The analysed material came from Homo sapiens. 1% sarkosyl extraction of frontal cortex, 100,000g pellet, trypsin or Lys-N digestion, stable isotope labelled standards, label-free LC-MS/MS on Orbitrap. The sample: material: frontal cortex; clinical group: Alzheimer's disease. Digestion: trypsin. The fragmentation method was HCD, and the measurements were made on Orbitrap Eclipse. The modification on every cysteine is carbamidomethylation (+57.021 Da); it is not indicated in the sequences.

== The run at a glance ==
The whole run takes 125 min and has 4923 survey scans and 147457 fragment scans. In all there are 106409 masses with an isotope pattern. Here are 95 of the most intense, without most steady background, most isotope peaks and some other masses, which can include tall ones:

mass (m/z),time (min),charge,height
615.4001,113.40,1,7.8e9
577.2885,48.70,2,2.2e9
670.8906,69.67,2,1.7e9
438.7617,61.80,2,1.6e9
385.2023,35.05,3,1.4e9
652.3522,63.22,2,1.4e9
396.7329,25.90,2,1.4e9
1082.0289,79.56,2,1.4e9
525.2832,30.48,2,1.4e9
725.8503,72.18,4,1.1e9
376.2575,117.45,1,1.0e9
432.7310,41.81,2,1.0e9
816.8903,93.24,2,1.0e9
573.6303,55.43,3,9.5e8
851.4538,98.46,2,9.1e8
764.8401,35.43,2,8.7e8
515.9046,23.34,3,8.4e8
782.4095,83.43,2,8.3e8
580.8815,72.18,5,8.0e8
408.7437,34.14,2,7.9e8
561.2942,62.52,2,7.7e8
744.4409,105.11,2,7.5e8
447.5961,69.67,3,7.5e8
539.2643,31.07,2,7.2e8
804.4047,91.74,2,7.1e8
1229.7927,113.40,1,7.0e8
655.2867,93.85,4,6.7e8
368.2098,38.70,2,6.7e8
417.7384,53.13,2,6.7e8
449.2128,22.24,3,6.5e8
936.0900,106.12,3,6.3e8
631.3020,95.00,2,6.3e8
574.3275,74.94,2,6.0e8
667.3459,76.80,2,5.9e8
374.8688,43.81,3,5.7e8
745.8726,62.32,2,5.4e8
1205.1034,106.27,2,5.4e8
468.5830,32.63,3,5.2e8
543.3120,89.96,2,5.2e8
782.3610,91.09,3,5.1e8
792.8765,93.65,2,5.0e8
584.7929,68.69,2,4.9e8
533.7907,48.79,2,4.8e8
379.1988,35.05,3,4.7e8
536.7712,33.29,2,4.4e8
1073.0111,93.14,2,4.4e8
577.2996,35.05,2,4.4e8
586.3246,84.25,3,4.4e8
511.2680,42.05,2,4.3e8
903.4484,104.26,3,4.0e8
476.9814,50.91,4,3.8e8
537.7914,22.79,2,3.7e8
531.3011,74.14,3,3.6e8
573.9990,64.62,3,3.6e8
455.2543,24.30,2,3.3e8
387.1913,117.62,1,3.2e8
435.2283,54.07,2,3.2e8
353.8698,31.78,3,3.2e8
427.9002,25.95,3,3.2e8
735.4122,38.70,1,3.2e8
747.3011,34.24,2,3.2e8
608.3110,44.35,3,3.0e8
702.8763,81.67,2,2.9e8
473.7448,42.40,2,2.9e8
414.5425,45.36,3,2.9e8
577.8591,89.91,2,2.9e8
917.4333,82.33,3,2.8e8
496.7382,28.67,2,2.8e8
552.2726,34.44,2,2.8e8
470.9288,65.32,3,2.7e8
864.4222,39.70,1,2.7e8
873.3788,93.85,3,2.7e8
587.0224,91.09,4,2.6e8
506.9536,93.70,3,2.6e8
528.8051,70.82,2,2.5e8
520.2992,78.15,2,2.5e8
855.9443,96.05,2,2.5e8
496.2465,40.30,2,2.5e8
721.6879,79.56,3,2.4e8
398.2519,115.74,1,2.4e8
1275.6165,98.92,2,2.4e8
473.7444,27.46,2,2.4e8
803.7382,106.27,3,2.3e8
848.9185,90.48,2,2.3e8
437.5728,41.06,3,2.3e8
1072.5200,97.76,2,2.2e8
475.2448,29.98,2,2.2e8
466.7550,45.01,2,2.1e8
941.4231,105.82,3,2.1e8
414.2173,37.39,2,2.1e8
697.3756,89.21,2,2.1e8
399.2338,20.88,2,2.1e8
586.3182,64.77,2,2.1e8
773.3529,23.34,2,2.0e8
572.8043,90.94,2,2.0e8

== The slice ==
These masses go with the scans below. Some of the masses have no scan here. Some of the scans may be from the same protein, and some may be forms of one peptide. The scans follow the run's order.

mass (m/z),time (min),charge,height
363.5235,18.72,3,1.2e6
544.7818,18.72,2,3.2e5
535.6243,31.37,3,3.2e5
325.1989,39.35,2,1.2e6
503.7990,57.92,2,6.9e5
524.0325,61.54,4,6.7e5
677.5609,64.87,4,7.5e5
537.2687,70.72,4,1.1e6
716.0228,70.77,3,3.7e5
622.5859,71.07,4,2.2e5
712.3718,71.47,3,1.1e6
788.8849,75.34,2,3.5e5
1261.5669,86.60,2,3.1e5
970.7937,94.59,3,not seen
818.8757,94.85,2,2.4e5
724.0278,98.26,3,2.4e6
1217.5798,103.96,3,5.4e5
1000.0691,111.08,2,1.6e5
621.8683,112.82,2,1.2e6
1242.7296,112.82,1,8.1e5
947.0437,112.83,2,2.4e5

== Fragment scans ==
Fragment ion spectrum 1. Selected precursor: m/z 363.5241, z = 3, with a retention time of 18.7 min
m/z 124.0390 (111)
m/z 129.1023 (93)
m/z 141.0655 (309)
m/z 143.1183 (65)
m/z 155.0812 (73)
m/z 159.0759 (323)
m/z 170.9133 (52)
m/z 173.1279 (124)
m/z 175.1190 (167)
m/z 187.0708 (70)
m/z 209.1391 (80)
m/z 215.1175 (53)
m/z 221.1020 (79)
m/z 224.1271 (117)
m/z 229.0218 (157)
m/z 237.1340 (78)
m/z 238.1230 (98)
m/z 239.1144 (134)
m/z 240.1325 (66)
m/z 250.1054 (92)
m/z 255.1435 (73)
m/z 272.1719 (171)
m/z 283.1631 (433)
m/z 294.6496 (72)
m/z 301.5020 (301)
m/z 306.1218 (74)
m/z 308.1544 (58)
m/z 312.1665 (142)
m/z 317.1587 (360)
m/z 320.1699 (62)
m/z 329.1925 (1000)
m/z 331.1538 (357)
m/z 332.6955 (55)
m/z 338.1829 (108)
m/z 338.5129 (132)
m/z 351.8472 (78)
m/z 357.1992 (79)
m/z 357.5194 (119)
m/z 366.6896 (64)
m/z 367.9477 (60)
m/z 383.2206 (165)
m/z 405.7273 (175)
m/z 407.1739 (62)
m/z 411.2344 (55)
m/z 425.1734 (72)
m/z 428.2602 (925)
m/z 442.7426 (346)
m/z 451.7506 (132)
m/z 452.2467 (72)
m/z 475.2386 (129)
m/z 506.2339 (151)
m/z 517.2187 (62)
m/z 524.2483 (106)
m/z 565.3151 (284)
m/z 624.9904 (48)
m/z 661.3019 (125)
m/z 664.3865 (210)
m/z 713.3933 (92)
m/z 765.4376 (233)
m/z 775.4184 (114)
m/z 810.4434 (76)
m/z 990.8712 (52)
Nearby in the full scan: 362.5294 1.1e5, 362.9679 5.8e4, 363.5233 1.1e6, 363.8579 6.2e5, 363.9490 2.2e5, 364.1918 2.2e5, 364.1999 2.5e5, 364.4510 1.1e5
Best candidate: GEHTVHVGPR (confidence 0.99)
Source protein: C2 calcium-dependent domain-containing protein 4C (C2CD4C, Q8TF44)
Peak labels:
* 329.1925 = y3
* 428.2602 = y4
* 283.1631 = y5(2+)
* 331.1538 = b6(2+)
* 442.7426 = y8-18(2+)
* 159.0759 = a2
* 301.5020 = y8(3+)
* 565.3151 = y5
* 765.4376 = y7
* 664.3865 = y6
* 272.1719 = y2
* 175.1190 = y1
* 383.2206 = y7(2+)
* 506.2339 = b5-18
* 312.1665 = y3-17
* 239.1144 = HT internal
* 451.7506 = y8(2+)
* 475.2386 = HTVH internal
* 661.3019 = b6
* 357.5194 = parent-18(3+)
* 338.1829 = HTV internal
* 524.2483 = b5
* 209.1391 = VH-28 internal
* 221.1020 = HT-18 internal
* 237.1340 = VH internal
* 306.1218 = b3-18
* 155.0812 = GP internal
* 255.1435 = y2-17
* 425.1734 = b4
* 187.0708 = b2
* 407.1739 = b4-18
* 320.1699 = HTV-18 internal
* 411.2344 = y4-17
* 332.6955 = y6(2+)

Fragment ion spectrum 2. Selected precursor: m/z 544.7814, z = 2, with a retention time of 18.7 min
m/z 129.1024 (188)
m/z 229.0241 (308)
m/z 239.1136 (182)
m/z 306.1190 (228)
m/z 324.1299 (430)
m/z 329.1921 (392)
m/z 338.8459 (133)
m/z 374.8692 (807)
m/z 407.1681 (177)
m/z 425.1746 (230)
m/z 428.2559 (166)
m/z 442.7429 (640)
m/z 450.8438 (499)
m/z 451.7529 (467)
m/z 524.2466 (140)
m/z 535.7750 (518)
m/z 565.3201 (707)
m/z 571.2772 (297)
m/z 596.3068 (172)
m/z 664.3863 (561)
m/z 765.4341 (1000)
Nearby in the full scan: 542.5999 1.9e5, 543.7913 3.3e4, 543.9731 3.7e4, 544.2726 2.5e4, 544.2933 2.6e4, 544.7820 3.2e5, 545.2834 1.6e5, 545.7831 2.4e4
The same neutral mass as scan 1, in a different charge state and at about the same time. Shared peaks include that scan's b4, b5, y3, y4, y5, y6, y7 and y8(2+).
Best candidate: GEHTVHVGPR (confidence 0.99)
Source protein: C2 calcium-dependent domain-containing protein 4C (C2CD4C, Q8TF44)
Peak labels:
* 765.4341 = y7
* 565.3201 = y5
* 442.7429 = y8-18(2+)
* 664.3863 = y6
* 535.7750 = parent-18(2+)
* 451.7529 = y8(2+)
* 324.1299 = b3
* 329.1921 = y3
* 425.1746 = b4
* 306.1190 = b3-18
* 239.1136 = HT internal
* 407.1681 = b4-18
* 428.2559 = y4
* 524.2466 = b5

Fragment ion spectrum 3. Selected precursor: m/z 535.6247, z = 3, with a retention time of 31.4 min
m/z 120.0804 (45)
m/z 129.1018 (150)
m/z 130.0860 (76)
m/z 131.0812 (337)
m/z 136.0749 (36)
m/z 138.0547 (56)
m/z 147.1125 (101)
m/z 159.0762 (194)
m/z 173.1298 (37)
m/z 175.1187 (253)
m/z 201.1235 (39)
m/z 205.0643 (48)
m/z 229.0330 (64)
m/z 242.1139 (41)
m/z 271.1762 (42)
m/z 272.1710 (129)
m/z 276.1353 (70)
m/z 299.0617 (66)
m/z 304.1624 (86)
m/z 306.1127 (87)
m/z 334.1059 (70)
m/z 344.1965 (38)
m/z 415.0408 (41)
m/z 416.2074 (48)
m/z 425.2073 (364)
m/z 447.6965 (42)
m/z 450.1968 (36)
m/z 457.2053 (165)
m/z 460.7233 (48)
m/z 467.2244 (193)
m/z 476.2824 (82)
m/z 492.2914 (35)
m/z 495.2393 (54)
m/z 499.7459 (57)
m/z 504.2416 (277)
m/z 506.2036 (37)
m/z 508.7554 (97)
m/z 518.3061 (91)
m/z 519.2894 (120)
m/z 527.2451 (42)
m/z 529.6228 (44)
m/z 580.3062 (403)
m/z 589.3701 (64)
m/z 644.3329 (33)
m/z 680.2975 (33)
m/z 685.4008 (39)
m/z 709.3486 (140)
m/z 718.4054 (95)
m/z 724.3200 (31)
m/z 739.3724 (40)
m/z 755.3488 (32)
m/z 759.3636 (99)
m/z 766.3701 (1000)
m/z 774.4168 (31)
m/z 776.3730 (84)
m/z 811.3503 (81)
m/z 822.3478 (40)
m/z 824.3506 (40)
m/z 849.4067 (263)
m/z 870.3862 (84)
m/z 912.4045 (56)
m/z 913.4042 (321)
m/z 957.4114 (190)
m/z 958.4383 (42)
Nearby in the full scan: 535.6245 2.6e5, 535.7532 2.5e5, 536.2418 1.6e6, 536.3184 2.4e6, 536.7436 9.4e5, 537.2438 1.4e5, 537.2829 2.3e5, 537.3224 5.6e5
Best candidate: REIGTSDKEILTSR (confidence 0.90)
Source protein: Polyribonucleotide nucleotidyltransferase 1, mitochondrial (PNPT1, Q8TCS8)
Peak labels:
* 175.1187 = y1
* 759.3636 = b7
* 508.7554 = b9(2+)
* 718.4054 = y6
* 476.2824 = y4
* 589.3701 = y5
* 499.7459 = b9-18(2+)
* 529.6228 = parent-18(3+)
* 644.3329 = b6
Probably co-isolated: SAM(ox)GELYER (2+, m/z 536.24): b2 159.0762, y2 304.1624, b3 306.1127, y3 467.2244, y4 580.3062, y5 709.3486, y6 766.3701, y7 913.4042

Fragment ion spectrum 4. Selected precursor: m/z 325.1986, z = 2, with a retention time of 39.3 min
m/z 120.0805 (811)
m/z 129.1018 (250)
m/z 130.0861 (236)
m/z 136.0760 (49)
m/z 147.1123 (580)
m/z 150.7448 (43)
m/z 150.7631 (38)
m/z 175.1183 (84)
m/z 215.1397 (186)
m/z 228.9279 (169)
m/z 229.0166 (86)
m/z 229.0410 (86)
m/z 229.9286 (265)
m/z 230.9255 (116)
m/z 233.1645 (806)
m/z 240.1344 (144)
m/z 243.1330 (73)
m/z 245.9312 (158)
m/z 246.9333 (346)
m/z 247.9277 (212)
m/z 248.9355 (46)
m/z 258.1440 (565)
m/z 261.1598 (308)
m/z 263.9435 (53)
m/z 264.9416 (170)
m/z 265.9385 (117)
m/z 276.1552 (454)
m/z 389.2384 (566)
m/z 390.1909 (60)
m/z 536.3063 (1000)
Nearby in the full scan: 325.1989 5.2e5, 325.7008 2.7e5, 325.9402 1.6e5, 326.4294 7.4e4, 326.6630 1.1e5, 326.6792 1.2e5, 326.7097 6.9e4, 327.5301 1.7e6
Best candidate: no confident match

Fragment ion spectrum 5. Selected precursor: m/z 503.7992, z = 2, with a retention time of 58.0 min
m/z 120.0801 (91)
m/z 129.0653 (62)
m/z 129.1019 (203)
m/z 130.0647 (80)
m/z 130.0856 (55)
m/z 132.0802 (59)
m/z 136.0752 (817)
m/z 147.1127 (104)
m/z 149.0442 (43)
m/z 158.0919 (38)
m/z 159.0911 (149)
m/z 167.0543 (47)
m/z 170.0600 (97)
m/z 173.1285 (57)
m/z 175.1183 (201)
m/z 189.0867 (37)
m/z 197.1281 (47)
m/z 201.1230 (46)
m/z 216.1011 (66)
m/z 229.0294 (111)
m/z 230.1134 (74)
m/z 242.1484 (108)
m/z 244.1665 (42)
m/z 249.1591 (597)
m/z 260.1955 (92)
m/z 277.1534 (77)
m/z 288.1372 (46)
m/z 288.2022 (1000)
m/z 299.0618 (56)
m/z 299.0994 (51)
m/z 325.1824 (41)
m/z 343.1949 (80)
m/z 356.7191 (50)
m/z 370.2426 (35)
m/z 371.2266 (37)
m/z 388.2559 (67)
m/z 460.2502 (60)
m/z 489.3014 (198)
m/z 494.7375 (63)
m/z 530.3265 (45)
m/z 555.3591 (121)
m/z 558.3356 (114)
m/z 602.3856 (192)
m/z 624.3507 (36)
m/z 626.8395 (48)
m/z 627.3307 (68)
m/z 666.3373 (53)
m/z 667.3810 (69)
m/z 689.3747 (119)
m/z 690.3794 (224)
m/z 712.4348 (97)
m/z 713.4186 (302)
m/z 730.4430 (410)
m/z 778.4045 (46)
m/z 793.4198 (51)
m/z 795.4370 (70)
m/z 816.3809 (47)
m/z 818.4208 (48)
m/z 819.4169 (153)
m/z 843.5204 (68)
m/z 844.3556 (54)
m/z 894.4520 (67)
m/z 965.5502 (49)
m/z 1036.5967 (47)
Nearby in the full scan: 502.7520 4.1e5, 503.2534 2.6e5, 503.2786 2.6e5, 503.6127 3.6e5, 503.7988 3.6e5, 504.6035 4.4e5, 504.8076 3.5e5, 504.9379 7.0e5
Best candidate: YIQLTQLK (confidence 0.99)
Source protein: Tetratricopeptide repeat protein 9B (TTC9B, Q8N6N2)
Peak labels:
* 136.0752 = imm Y
* 249.1591 = a2
* 730.4430 = y6
* 713.4186 = y6-17
* 129.1019 = y1-18
* 489.3014 = y4
* 602.3856 = y5
* 242.1484 = IQ internal
* 147.1127 = y1
* 712.4348 = y6-18
* 260.1955 = y2
* 343.1949 = QLT internal
* 277.1534 = b2
* 230.1134 = TQ internal
* 843.5204 = y7
* 388.2559 = y3
* 130.0856 = y1-17
* 356.7191 = y6-18(2+)
* 371.2266 = y3-17
* 370.2426 = y3-18

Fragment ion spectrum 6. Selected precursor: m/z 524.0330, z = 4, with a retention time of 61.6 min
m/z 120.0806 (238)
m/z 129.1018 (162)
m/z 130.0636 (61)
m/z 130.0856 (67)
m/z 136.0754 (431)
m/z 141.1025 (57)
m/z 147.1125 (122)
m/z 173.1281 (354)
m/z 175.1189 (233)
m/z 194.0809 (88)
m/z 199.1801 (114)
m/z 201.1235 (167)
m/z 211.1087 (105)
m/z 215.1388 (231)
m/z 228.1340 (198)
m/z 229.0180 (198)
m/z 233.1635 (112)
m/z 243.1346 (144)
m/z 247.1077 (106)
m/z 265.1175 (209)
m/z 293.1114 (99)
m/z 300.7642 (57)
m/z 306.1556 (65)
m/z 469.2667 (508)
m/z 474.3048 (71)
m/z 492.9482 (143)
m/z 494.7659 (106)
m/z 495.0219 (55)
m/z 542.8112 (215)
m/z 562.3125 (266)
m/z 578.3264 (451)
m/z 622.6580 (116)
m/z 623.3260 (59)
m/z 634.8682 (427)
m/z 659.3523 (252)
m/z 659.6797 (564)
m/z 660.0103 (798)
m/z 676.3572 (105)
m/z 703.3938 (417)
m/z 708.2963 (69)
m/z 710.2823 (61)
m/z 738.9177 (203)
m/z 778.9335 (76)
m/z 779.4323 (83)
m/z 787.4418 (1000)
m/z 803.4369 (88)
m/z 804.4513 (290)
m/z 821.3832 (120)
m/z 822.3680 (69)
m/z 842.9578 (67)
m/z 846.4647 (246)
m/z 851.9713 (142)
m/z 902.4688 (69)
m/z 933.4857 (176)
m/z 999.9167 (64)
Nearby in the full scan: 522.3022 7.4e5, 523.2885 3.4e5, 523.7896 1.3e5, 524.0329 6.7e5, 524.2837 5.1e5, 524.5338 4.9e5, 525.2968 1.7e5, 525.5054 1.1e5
Best candidate: VQYEPAHLAPLREDSVLR (confidence 0.99)
Source protein: Zinc finger and BTB domain-containing protein 18 (ZBTB18, Q99592)
Peak labels:
* 787.4418 = y14(2+)
* 469.2667 = y12(3+)
* 578.3264 = y10(2+)
* 136.0754 = imm Y
* 634.8682 = y11(2+)
* 703.3938 = y12(2+)
* 175.1189 = y1
* 542.8112 = y9(2+)
* 265.1175 = YE-28 internal
* 738.9177 = y13(2+)
* 228.1340 = b2
* 933.4857 = y16(2+)
* 492.9482 = y13(3+)
* 851.9713 = y15(2+)
* 622.6580 = y16(3+)
* 211.1087 = b2-17
* 293.1114 = YE internal
* 779.4323 = y14-17(2+) M+1
* 778.9335 = y14-17(2+)
* 474.3048 = y4
* 842.9578 = y15-18(2+)
* 306.1556 = PAH internal

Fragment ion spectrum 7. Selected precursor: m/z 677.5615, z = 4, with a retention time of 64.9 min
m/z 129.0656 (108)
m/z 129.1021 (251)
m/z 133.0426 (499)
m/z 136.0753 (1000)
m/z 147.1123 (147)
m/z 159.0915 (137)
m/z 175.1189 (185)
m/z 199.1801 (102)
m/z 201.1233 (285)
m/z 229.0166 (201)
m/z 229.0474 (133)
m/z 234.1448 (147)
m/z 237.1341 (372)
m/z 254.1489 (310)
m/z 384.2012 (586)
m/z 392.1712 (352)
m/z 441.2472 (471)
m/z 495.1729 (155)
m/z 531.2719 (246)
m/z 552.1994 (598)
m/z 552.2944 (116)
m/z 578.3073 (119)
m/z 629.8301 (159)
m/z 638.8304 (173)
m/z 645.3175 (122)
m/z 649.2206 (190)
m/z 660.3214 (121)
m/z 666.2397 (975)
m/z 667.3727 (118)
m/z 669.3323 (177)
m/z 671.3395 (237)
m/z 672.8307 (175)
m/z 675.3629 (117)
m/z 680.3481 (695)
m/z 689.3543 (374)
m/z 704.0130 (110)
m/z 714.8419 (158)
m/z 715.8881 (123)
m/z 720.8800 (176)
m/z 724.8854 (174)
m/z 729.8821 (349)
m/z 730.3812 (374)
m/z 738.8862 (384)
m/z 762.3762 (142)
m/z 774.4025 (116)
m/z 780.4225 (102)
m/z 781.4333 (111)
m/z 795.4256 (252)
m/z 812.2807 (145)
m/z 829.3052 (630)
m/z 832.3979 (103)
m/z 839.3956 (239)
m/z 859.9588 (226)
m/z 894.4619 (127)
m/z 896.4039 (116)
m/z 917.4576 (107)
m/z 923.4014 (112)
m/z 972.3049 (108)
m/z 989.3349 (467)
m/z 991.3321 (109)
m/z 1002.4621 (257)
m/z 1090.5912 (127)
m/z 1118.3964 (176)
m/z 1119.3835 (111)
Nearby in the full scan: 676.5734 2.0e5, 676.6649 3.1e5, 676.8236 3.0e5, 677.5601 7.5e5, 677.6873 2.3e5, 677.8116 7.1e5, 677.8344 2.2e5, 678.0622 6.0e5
Best candidate: EVTLHKDGPLGETVLECYNCGCR (confidence 0.99)
Source protein: Regulator of nonsense transcripts 1 (UPF1, Q92900)
Peak labels:
* 136.0753 = imm Y
* 666.2397 = y5
* 680.3481 = b13-18(2+)
* 829.3052 = y6
* 552.1994 = y4
* 133.0426 = imm C(cam)
* 989.3349 = y7
* 738.8862 = b14(2+)
* 689.3543 = b13(2+)
* 730.3812 = b14-17(2+)
* 392.1712 = y3
* 729.8821 = b14-18(2+)
* 201.1233 = a2
* 795.4256 = b15(2+)
* 859.9588 = b16(2+)
* 649.2206 = y5-17
* 175.1189 = y1
* 1118.3964 = y8
* 638.8304 = b12(2+)
* 629.8301 = b12-18(2+)
* 495.1729 = y7(2+)
* 812.2807 = y6-17
* 1090.5912 = b10
* 972.3049 = y7-17

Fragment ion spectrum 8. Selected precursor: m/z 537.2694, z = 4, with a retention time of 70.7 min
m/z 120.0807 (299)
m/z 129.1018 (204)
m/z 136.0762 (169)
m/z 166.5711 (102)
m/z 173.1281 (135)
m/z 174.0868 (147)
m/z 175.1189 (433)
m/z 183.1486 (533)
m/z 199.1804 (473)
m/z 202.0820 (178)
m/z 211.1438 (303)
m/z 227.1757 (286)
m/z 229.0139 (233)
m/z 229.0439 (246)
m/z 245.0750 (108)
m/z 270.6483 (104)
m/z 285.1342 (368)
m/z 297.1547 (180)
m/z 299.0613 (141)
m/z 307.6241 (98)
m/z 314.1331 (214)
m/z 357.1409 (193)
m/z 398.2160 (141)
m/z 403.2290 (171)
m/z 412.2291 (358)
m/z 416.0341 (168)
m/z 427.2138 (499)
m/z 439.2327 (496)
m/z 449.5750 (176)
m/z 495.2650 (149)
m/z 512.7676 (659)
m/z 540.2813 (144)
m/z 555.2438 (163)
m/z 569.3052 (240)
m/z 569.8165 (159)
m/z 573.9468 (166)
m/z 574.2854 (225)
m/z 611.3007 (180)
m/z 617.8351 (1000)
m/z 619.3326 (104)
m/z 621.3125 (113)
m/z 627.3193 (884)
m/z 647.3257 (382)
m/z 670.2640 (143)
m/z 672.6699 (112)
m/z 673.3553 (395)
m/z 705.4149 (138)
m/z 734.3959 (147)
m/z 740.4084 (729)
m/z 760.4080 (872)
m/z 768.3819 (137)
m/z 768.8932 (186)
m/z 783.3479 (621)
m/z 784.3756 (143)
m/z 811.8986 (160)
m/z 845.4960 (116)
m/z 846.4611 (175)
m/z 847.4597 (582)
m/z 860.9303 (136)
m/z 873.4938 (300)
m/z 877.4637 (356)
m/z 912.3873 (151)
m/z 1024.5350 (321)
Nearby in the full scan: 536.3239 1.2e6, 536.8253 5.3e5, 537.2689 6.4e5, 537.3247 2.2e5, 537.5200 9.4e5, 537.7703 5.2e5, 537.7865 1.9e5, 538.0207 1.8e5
Best candidate: LPTDPSGDEPIFHISHIDR (confidence 0.98)
Source protein: Intersectin-1 (ITSN1, Q15811)
Peak labels:
* 617.8351 = y10(2+)
* 627.3193 = y5
* 740.4084 = y6
* 512.7676 = y8(2+)
* 783.3479 = b8
* 183.1486 = a2
* 427.2138 = b4
* 439.2327 = y7(2+)
* 175.1189 = y1
* 673.3553 = y11-18(2+)
* 285.1342 = FH internal
* 412.2291 = y10(3+)
* 877.4637 = y7
* 1024.5350 = y8
* 211.1438 = b2
* 120.0807 = imm F
* 569.3052 = y9(2+)
* 574.2854 = y15(3+) M+1
* 314.1331 = PTD internal
* 357.1409 = DPSG internal
* 611.3007 = b6
* 403.2290 = y3
* 573.9468 = y15(3+)
* 555.2438 = PTDPSG internal
* 811.8986 = y14(2+)
* 912.3873 = b9
* 540.2813 = y4
* 398.2160 = IFH internal
* 768.3819 = y13(2+)
* 245.0750 = DE internal
* 270.6483 = y4(2+)

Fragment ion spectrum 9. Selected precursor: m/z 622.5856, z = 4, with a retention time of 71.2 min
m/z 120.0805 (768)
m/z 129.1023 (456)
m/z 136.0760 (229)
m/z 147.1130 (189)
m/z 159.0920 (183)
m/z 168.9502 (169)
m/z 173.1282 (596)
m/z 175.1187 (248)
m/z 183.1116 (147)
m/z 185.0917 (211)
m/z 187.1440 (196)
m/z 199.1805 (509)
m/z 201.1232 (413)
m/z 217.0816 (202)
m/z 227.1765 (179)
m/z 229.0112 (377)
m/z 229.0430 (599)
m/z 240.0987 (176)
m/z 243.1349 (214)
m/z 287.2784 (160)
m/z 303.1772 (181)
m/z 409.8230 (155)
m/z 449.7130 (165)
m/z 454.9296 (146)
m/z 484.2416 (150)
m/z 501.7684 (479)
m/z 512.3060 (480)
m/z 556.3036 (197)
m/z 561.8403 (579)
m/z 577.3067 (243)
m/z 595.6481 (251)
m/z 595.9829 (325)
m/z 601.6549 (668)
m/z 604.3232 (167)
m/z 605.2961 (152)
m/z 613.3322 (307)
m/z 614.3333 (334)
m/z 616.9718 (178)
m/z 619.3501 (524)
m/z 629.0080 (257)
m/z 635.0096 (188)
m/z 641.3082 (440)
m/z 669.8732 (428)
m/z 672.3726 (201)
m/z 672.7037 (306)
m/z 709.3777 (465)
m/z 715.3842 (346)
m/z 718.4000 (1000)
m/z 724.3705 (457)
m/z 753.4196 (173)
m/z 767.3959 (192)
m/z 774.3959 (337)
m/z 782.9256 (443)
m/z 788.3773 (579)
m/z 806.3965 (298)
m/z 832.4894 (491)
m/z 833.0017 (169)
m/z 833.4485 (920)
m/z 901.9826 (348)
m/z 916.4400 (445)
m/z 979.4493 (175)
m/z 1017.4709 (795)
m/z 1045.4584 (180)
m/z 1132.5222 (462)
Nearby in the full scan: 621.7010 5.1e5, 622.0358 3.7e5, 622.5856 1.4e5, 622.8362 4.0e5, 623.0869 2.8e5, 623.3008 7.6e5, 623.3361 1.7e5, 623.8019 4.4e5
Best candidate: ETIELVHTEPTDVAQLPSRVPR (confidence 0.98)
Source protein: Twinfilin-2 (TWF2, Q6IBS0)
Peak labels:
* 718.4000 = y13(2+)
* 833.4485 = y15(2+)
* 601.6549 = y16(3+)
* 561.8403 = y10(2+)
* 619.3501 = y11(2+)
* 512.3060 = y9(2+)
* 782.9256 = y14(2+)
* 669.8732 = y12(2+)
* 901.9826 = y16(2+)
* 715.3842 = y19(3+)
* 672.7037 = y18(3+) M+1
* 175.1187 = y1
* 672.3726 = y18(3+)
* 484.2416 = PTDVA internal

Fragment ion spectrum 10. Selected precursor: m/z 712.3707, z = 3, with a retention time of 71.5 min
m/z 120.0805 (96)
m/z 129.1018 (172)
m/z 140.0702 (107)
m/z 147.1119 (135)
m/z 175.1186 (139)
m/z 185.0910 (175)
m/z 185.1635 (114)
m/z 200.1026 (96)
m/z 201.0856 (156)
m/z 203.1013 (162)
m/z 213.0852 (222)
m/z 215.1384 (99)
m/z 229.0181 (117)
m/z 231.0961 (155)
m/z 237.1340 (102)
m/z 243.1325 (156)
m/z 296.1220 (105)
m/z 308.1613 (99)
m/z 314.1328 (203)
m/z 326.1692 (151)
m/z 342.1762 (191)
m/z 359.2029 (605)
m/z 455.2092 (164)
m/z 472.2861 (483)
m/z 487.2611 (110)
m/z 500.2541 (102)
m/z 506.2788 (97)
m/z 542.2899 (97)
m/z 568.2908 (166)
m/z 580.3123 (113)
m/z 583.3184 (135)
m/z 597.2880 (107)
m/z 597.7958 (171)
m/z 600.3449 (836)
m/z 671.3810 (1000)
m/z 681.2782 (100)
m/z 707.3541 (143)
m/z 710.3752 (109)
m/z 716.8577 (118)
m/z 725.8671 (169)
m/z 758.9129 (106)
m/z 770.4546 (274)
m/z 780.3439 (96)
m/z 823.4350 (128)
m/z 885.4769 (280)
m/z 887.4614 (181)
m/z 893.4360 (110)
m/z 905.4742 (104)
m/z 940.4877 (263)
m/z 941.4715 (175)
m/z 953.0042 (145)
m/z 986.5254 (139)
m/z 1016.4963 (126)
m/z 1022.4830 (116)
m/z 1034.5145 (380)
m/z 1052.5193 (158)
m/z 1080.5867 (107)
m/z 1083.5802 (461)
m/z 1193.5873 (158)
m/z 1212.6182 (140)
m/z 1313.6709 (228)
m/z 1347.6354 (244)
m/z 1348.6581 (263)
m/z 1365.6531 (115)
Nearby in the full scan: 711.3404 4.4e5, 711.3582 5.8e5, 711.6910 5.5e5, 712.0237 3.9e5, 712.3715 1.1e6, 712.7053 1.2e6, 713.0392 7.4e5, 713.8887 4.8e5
Compared with scan 9, this peptide measures about 352.22 Da lighter. The peaks in common include scan 9's y1. Shifted by that mass, divided by the ion's charge: that scan's y13(2+) to 542.2899 (y10(2+) here), y16(2+) to 725.8671 (y13(2+) here).
Best candidate: ETIELVHTEPTDVAQLPSR (confidence 0.99)
Source protein: Twinfilin-2 (TWF2, Q6IBS0)
Peak labels:
* 671.3810 = y6
* 600.3449 = y5
* 359.2029 = y3
* 472.2861 = y4
* 1083.5802 = y10
* 1034.5145 = b9-18
* 885.4769 = y8
* 770.4546 = y7
* 1347.6354 = b12-18
* 1313.6709 = y12
* 213.0852 = b2-18
* 314.1328 = PTD internal
* 342.1762 = y3-17
* 887.4614 = y16-18(2+)
* 185.0910 = PS internal
* 725.8671 = y13(2+)
* 568.2908 = b5-18
* 455.2092 = b4-18
* 203.1013 = a2
* 1052.5193 = b9
* 243.1325 = IE internal
* 231.0961 = b2
* 326.1692 = b3-18
* 953.0042 = y17(2+)
* 1212.6182 = y11
* 175.1186 = y1
* 986.5254 = y9
* 583.3184 = y5-17
* 823.4350 = y15-17(2+)
* 716.8577 = y13-18(2+)
* 1365.6531 = b12
* 296.1220 = PTD-18 internal
* 905.4742 = b8-18
* 237.1340 = VH internal
* 215.1384 = TI internal
* 542.2899 = y10(2+)
* 200.1026 = AQ internal

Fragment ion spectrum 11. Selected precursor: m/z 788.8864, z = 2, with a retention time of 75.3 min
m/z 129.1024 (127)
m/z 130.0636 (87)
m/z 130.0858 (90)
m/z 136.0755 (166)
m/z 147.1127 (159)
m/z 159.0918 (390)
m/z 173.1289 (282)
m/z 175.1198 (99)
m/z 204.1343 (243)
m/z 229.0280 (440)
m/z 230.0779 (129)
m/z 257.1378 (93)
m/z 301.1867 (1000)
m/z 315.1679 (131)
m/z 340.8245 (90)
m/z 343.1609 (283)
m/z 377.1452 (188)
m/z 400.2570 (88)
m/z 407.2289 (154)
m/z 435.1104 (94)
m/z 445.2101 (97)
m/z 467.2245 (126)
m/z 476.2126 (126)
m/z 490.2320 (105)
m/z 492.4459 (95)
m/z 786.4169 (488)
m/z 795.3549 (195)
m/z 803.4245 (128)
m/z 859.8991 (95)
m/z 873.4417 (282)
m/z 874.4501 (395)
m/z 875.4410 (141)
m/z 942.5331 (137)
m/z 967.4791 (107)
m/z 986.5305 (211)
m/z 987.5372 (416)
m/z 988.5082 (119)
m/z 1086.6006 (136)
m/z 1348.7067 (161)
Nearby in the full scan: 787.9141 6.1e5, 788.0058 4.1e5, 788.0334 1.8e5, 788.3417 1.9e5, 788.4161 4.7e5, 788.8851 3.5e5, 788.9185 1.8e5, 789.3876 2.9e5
Best candidate: SINCCVGLCLVPGK (confidence 0.90)
Source protein: C2 calcium-dependent domain-containing protein 4C (C2CD4C, Q8TF44)
Peak labels:
* 301.1867 = y3
* 173.1289 = a2
* 204.1343 = y2
* 147.1127 = y1
* 942.5331 = y9
* 315.1679 = b3
* 129.1024 = y1-18
* 435.1104 = NCC internal
* 130.0858 = y1-17
* 400.2570 = y4
Probably co-isolated: INDFVLSPGPQPYK (2+, m/z 787.91): b3 343.1609, y3 407.2289, b4 490.2320, y7 786.4169, y8 873.4417, y9 986.5305

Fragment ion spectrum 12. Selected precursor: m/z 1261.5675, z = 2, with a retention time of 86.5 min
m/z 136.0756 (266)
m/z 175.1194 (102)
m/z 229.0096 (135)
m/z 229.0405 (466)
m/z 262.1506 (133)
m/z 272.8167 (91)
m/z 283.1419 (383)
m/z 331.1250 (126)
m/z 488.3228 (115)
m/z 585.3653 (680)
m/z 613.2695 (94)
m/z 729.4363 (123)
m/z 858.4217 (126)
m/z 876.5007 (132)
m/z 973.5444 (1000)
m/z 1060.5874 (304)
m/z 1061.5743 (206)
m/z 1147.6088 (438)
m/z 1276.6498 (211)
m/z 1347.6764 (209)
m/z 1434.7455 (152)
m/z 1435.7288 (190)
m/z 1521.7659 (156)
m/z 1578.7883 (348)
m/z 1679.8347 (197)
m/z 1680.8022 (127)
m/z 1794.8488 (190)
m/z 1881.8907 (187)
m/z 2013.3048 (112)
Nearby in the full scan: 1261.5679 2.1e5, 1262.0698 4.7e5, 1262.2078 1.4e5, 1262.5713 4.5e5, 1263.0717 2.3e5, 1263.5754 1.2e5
Best candidate: YFSGGESDTGSSAESSPFGSPLLSR (confidence 0.99)
Source protein: C2 calcium-dependent domain-containing protein 4C (C2CD4C, Q8TF44)
Peak labels:
* 973.5444 = y9
* 585.3653 = y5
* 1147.6088 = y11
* 283.1419 = a2
* 1578.7883 = y16
* 1060.5874 = y10
* 136.0756 = imm Y
* 1276.6498 = y12
* 1347.6764 = y13
* 1679.8347 = y17
* 1794.8488 = y18
* 1881.8907 = y19
* 1521.7659 = y15
* 1434.7455 = y14
* 262.1506 = y2
* 876.5007 = y8
* 331.1250 = SGGE internal
* 729.4363 = y7
* 488.3228 = y4
* 175.1194 = y1

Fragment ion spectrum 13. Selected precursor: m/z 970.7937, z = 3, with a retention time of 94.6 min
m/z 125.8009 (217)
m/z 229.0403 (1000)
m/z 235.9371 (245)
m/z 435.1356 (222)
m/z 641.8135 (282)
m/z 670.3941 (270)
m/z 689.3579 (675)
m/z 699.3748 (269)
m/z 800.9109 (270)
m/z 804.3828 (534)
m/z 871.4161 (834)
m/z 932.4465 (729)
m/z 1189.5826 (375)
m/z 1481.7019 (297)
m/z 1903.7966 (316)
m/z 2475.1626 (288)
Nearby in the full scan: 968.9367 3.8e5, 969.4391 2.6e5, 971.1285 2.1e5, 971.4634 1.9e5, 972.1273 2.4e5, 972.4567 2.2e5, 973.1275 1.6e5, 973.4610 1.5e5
Best candidate: M(ox)HPALSAFPSNIFYEGSLQN(deam)GVTAADR (confidence 0.80); or MHP(ox)ALSAFPSNIFYEGSLQN(deam)GVTAADR (confidence 0.05)
Source protein: Regulator of nonsense transcripts 1 (UPF1, Q92900)
Peak labels (top candidate):
* 871.4161 = b8
* 932.4465 = y9
* 689.3579 = y7
* 804.3828 = y8
* 1189.5826 = y12
* 1481.7019 = y14
* 641.8135 = b12(2+)

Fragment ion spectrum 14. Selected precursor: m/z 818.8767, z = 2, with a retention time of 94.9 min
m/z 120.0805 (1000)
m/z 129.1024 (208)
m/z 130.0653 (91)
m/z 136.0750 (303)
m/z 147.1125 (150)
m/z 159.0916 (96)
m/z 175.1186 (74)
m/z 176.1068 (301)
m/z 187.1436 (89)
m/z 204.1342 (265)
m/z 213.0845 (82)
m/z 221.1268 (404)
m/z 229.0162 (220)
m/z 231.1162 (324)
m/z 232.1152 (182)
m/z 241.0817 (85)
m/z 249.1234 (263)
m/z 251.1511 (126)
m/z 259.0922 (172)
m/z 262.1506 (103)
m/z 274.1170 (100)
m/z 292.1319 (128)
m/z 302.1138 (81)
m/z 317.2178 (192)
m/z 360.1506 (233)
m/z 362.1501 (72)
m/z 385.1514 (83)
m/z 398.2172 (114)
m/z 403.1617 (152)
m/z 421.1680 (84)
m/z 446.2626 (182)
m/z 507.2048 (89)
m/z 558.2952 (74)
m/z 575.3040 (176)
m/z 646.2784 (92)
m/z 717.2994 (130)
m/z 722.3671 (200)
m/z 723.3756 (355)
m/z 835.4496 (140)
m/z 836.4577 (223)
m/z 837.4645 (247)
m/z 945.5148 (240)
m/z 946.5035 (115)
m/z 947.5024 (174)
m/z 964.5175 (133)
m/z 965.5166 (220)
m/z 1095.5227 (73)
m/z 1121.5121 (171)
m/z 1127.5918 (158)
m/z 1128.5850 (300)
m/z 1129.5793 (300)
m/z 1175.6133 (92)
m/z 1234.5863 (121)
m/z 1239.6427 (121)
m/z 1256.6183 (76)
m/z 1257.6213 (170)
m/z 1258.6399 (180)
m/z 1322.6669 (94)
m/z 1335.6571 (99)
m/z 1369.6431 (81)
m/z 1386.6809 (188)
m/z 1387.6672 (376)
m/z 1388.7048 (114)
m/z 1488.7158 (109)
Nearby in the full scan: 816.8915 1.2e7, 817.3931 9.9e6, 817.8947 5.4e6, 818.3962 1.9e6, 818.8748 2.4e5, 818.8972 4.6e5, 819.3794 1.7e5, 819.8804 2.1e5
Best candidate: DWTLEDSSQELWK (confidence 0.90)
Source protein: Zinc finger and BTB domain-containing protein 18 (ZBTB18, Q99592)
Peak labels:
* 129.1024 = y1-18
* 1121.5121 = y9
* 403.1617 = b3
* 147.1125 = y1
* 1234.5863 = y10
* 274.1170 = a2
* 1335.6571 = y11
* 159.0916 = imm W
* 385.1514 = b3-18
* 302.1138 = b2
* 558.2952 = y4-17

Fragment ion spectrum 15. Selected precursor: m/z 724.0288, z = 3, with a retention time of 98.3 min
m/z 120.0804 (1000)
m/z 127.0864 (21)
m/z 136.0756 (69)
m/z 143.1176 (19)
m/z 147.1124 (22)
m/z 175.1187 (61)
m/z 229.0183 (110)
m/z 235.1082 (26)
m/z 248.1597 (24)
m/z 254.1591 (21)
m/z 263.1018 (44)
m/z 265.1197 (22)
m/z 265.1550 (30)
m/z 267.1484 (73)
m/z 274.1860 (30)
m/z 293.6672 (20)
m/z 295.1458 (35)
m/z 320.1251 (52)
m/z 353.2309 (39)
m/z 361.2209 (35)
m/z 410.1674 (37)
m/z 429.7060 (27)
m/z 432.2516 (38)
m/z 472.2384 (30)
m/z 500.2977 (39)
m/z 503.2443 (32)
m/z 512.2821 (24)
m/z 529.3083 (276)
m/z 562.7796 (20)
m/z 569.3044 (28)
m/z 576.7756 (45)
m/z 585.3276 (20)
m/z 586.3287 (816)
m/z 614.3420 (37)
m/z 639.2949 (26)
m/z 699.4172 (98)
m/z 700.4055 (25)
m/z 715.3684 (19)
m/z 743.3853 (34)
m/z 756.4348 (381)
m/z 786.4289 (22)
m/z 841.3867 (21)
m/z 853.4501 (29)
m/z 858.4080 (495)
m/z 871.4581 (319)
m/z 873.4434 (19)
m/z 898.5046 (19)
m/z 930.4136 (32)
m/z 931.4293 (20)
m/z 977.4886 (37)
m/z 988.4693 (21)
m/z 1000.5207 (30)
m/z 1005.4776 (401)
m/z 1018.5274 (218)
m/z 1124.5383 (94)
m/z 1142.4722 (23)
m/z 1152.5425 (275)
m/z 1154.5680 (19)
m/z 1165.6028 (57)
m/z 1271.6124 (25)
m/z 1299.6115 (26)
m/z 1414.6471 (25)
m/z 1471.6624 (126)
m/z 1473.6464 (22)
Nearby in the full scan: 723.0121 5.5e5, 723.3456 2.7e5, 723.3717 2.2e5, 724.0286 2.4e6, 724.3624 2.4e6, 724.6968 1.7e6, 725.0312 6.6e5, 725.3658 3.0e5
Best candidate: RPVFNEDFFFDGLGPASVR (confidence 0.99)
Source protein: C2 calcium-dependent domain-containing protein 4C (C2CD4C, Q8TF44)
Peak labels:
* 120.0804 = imm F
* 586.3287 = y6
* 858.4080 = b7
* 1005.4776 = b8
* 756.4348 = y8
* 871.4581 = y9
* 529.3083 = y5
* 1152.5425 = b9
* 1018.5274 = y10
* 1471.6624 = b12
* 699.4172 = y7
* 267.1484 = FF-28 internal
* 175.1187 = y1
* 1165.6028 = y11
* 320.1251 = FDG internal
* 576.7756 = b9(2+)
* 263.1018 = DF internal
* 500.2977 = b4
* 353.2309 = b3
* 432.2516 = y4
* 977.4886 = a8
* 410.1674 = DFF internal
* 614.3420 = b5
* 295.1458 = FF internal
* 361.2209 = y3
* 743.3853 = b6
* 503.2443 = b8(2+)
* 1000.5207 = y10-18
* 265.1550 = y5(2+)
* 274.1860 = y2
* 853.4501 = y9-18
* 569.3044 = y6-17
* 429.7060 = b7(2+)
* 1299.6115 = b10
* 235.1082 = DF-28 internal
* 1414.6471 = b11
* 1271.6124 = a10
* 512.2821 = y5-17
* 988.4693 = b8-17
* 254.1591 = b2
* 841.3867 = b7-17
* 293.6672 = y6(2+)

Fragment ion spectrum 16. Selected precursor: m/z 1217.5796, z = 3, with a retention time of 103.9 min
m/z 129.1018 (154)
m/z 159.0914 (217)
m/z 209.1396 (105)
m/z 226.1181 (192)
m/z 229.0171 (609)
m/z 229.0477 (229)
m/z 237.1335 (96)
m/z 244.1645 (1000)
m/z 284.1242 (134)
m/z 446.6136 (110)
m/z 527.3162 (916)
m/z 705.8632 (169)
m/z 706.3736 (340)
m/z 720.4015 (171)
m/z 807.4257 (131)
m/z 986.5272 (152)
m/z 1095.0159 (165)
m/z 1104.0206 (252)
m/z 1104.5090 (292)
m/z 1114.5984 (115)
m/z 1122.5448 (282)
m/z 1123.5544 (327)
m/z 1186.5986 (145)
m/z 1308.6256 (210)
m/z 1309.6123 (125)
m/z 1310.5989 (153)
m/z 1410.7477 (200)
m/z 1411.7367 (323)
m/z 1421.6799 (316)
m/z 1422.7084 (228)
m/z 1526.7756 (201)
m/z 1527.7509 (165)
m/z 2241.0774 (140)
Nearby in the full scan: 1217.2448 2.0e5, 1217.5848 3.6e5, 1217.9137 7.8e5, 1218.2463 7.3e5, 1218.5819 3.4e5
Best candidate: HVIQIESAEDWLSEEATDADPQAQGAMSLPSVPK isolated at M+1 (confidence 0.90)
Source protein: C2 calcium-dependent domain-containing protein 4C (C2CD4C, Q8TF44)
Peak labels:
* 244.1645 = y2
* 527.3162 = y5
* 1123.5544 = b10 M+1
* 1421.6799 = b12
* 1122.5448 = b10
* 159.0914 = imm W
* 1308.6256 = b11
* 1410.7477 = y14
* 226.1181 = PQ internal
* 720.4015 = b6
* 705.8632 = y14(2+)
* 129.1018 = y1-18
* 986.5272 = y10
* 284.1242 = ADP internal
* 807.4257 = b7
* 1114.5984 = y11
* 209.1396 = a2
* 237.1335 = b2

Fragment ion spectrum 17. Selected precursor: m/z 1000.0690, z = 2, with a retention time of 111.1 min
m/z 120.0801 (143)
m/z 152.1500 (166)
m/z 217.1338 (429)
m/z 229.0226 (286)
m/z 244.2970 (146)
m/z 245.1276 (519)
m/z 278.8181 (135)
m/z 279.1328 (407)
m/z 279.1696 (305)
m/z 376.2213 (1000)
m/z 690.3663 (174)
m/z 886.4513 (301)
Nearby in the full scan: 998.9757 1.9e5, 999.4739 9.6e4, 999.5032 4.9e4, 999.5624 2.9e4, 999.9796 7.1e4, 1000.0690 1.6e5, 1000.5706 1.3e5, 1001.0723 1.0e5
Best candidate: DTLLGEKELPLTSLLPFL (confidence 0.60)
Source protein: C2 calcium-dependent domain-containing protein 4C (C2CD4C, Q8TF44), if the peptide is right
Peak labels:
* 376.2213 = y3
* 245.1276 = PF internal
* 217.1338 = PF-28 internal
* 279.1696 = y2
* 886.4513 = b8
* 690.3663 = b13-18(2+)
* 120.0801 = imm F

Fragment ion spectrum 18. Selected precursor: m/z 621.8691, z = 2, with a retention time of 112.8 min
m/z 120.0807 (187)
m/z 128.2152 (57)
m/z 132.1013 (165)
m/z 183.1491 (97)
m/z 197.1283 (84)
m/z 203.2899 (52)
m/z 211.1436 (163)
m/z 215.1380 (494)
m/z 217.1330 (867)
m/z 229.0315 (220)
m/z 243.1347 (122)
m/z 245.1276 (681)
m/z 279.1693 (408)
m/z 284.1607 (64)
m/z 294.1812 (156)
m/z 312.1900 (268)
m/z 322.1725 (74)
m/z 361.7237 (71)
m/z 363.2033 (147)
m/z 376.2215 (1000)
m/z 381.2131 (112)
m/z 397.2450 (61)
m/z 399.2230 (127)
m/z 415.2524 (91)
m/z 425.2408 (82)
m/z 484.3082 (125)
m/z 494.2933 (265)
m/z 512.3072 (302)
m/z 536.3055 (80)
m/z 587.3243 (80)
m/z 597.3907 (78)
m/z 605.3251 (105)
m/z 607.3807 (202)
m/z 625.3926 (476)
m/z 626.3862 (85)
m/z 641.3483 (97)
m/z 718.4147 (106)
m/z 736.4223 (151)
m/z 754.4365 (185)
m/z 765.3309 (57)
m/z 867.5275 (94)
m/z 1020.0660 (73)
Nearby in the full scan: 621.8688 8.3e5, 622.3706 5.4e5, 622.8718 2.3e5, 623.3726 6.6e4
Best candidate: ELPLTSLLPFL (confidence 0.99)
Source protein: C2 calcium-dependent domain-containing protein 4C (C2CD4C, Q8TF44)
Peak labels:
* 376.2215 = y3
* 215.1380 = a2
* 625.3926 = PLTSLL internal
* 279.1693 = y2
* 512.3072 = PLTSL internal
* 312.1900 = a3
* 120.0807 = imm F
* 754.4365 = b7
* 132.1013 = y1
* 736.4223 = b7-18
* 399.2230 = PLTS internal
* 243.1347 = b2
* 641.3483 = b6
* 415.2524 = LTSL internal
* 536.3055 = b5-18
* 322.1725 = b3-18

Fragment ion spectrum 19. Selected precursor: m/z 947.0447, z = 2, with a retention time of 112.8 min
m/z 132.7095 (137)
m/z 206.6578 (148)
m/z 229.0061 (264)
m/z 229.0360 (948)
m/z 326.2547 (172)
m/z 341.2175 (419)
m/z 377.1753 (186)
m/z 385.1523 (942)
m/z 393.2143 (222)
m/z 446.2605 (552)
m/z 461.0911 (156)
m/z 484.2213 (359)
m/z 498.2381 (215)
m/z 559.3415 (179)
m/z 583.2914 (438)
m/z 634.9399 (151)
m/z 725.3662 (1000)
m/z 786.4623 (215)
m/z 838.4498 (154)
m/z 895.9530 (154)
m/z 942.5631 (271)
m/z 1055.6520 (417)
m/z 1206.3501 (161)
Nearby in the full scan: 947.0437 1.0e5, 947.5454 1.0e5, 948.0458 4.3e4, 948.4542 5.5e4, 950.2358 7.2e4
Best candidate: CQ(-nh3)LLNLLLGVQVLPTTK (confidence 0.70)
Source protein: Dual serine/threonine and tyrosine protein kinase (DSTYK, Q6XUX3), if the peptide is right
Peak labels:
* 725.3662 = b6
* 385.1523 = b3
* 446.2605 = y4
* 341.2175 = LLN internal
* 1055.6520 = y10
* 942.5631 = y9
* 498.2381 = b4
* 559.3415 = y5
* 838.4498 = b7

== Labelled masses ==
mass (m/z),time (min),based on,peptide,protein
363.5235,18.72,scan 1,GEHTVHVGPR,C2CD4C
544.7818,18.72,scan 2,GEHTVHVGPR,C2CD4C
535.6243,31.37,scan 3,REIGTSDKEILTSR,PNPT1
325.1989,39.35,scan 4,unknown,-
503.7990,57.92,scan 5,YIQLTQLK,TTC9B
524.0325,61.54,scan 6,VQYEPAHLAPLREDSVLR,ZBTB18
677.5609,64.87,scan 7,EVTLHKDGPLGETVLECYNCGCR,UPF1
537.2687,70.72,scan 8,LPTDPSGDEPIFHISHIDR,ITSN1
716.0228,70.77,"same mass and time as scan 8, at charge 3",LPTDPSGDEPIFHISHIDR,ITSN1
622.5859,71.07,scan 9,ETIELVHTEPTDVAQLPSRVPR,TWF2
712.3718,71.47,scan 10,ETIELVHTEPTDVAQLPSR,TWF2
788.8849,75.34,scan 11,SINCCVGLCLVPGK,C2CD4C
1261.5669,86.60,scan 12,YFSGGESDTGSSAESSPFGSPLLSR,C2CD4C
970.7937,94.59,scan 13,M(ox)HPALSAFPSNIFYEGSLQN(deam)GVTAADR (site uncertain),UPF1
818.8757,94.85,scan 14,DWTLEDSSQELWK,ZBTB18
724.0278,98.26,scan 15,RPVFNEDFFFDGLGPASVR,C2CD4C
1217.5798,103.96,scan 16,HVIQIESAEDWLSEEATDADPQAQGAMSLPSVPK isolated at M+1,C2CD4C
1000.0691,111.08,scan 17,DTLLGEKELPLTSLLPFL (uncertain),"C2CD4C, if the peptide is right"
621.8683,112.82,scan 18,ELPLTSLLPFL,C2CD4C
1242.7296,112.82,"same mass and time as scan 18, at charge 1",ELPLTSLLPFL,C2CD4C
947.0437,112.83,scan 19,CQ(-nh3)LLNLLLGVQVLPTTK (uncertain),"DSTYK, if the peptide is right"

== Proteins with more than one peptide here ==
- Scans 1, 2, 11, 12, 15, 16 and 18: 6 peptides of C2 calcium-dependent domain-containing protein 4C (C2CD4C, Q8TF44). These scans cover residues 110-143, 210-234, 297-306, 341-354, 368-386 and 411-421 of its 421 residues. Scan 17 may belong here too.
- Scans 6 and 14: 2 peptides of Zinc finger and BTB domain-containing protein 18 (ZBTB18, Q99592). These scans cover residues 307-324 and 510-522 of its 522 residues.
- Scans 7 and 13: 2 peptides of Regulator of nonsense transcripts 1 (UPF1, Q92900). These scans cover residues 167-189 and 715-741 of its 1129 residues.
- Scans 9 and 10: 2 peptides of Twinfilin-2 (TWF2, Q6IBS0). These scans cover residues 210-231 of its 349 residues.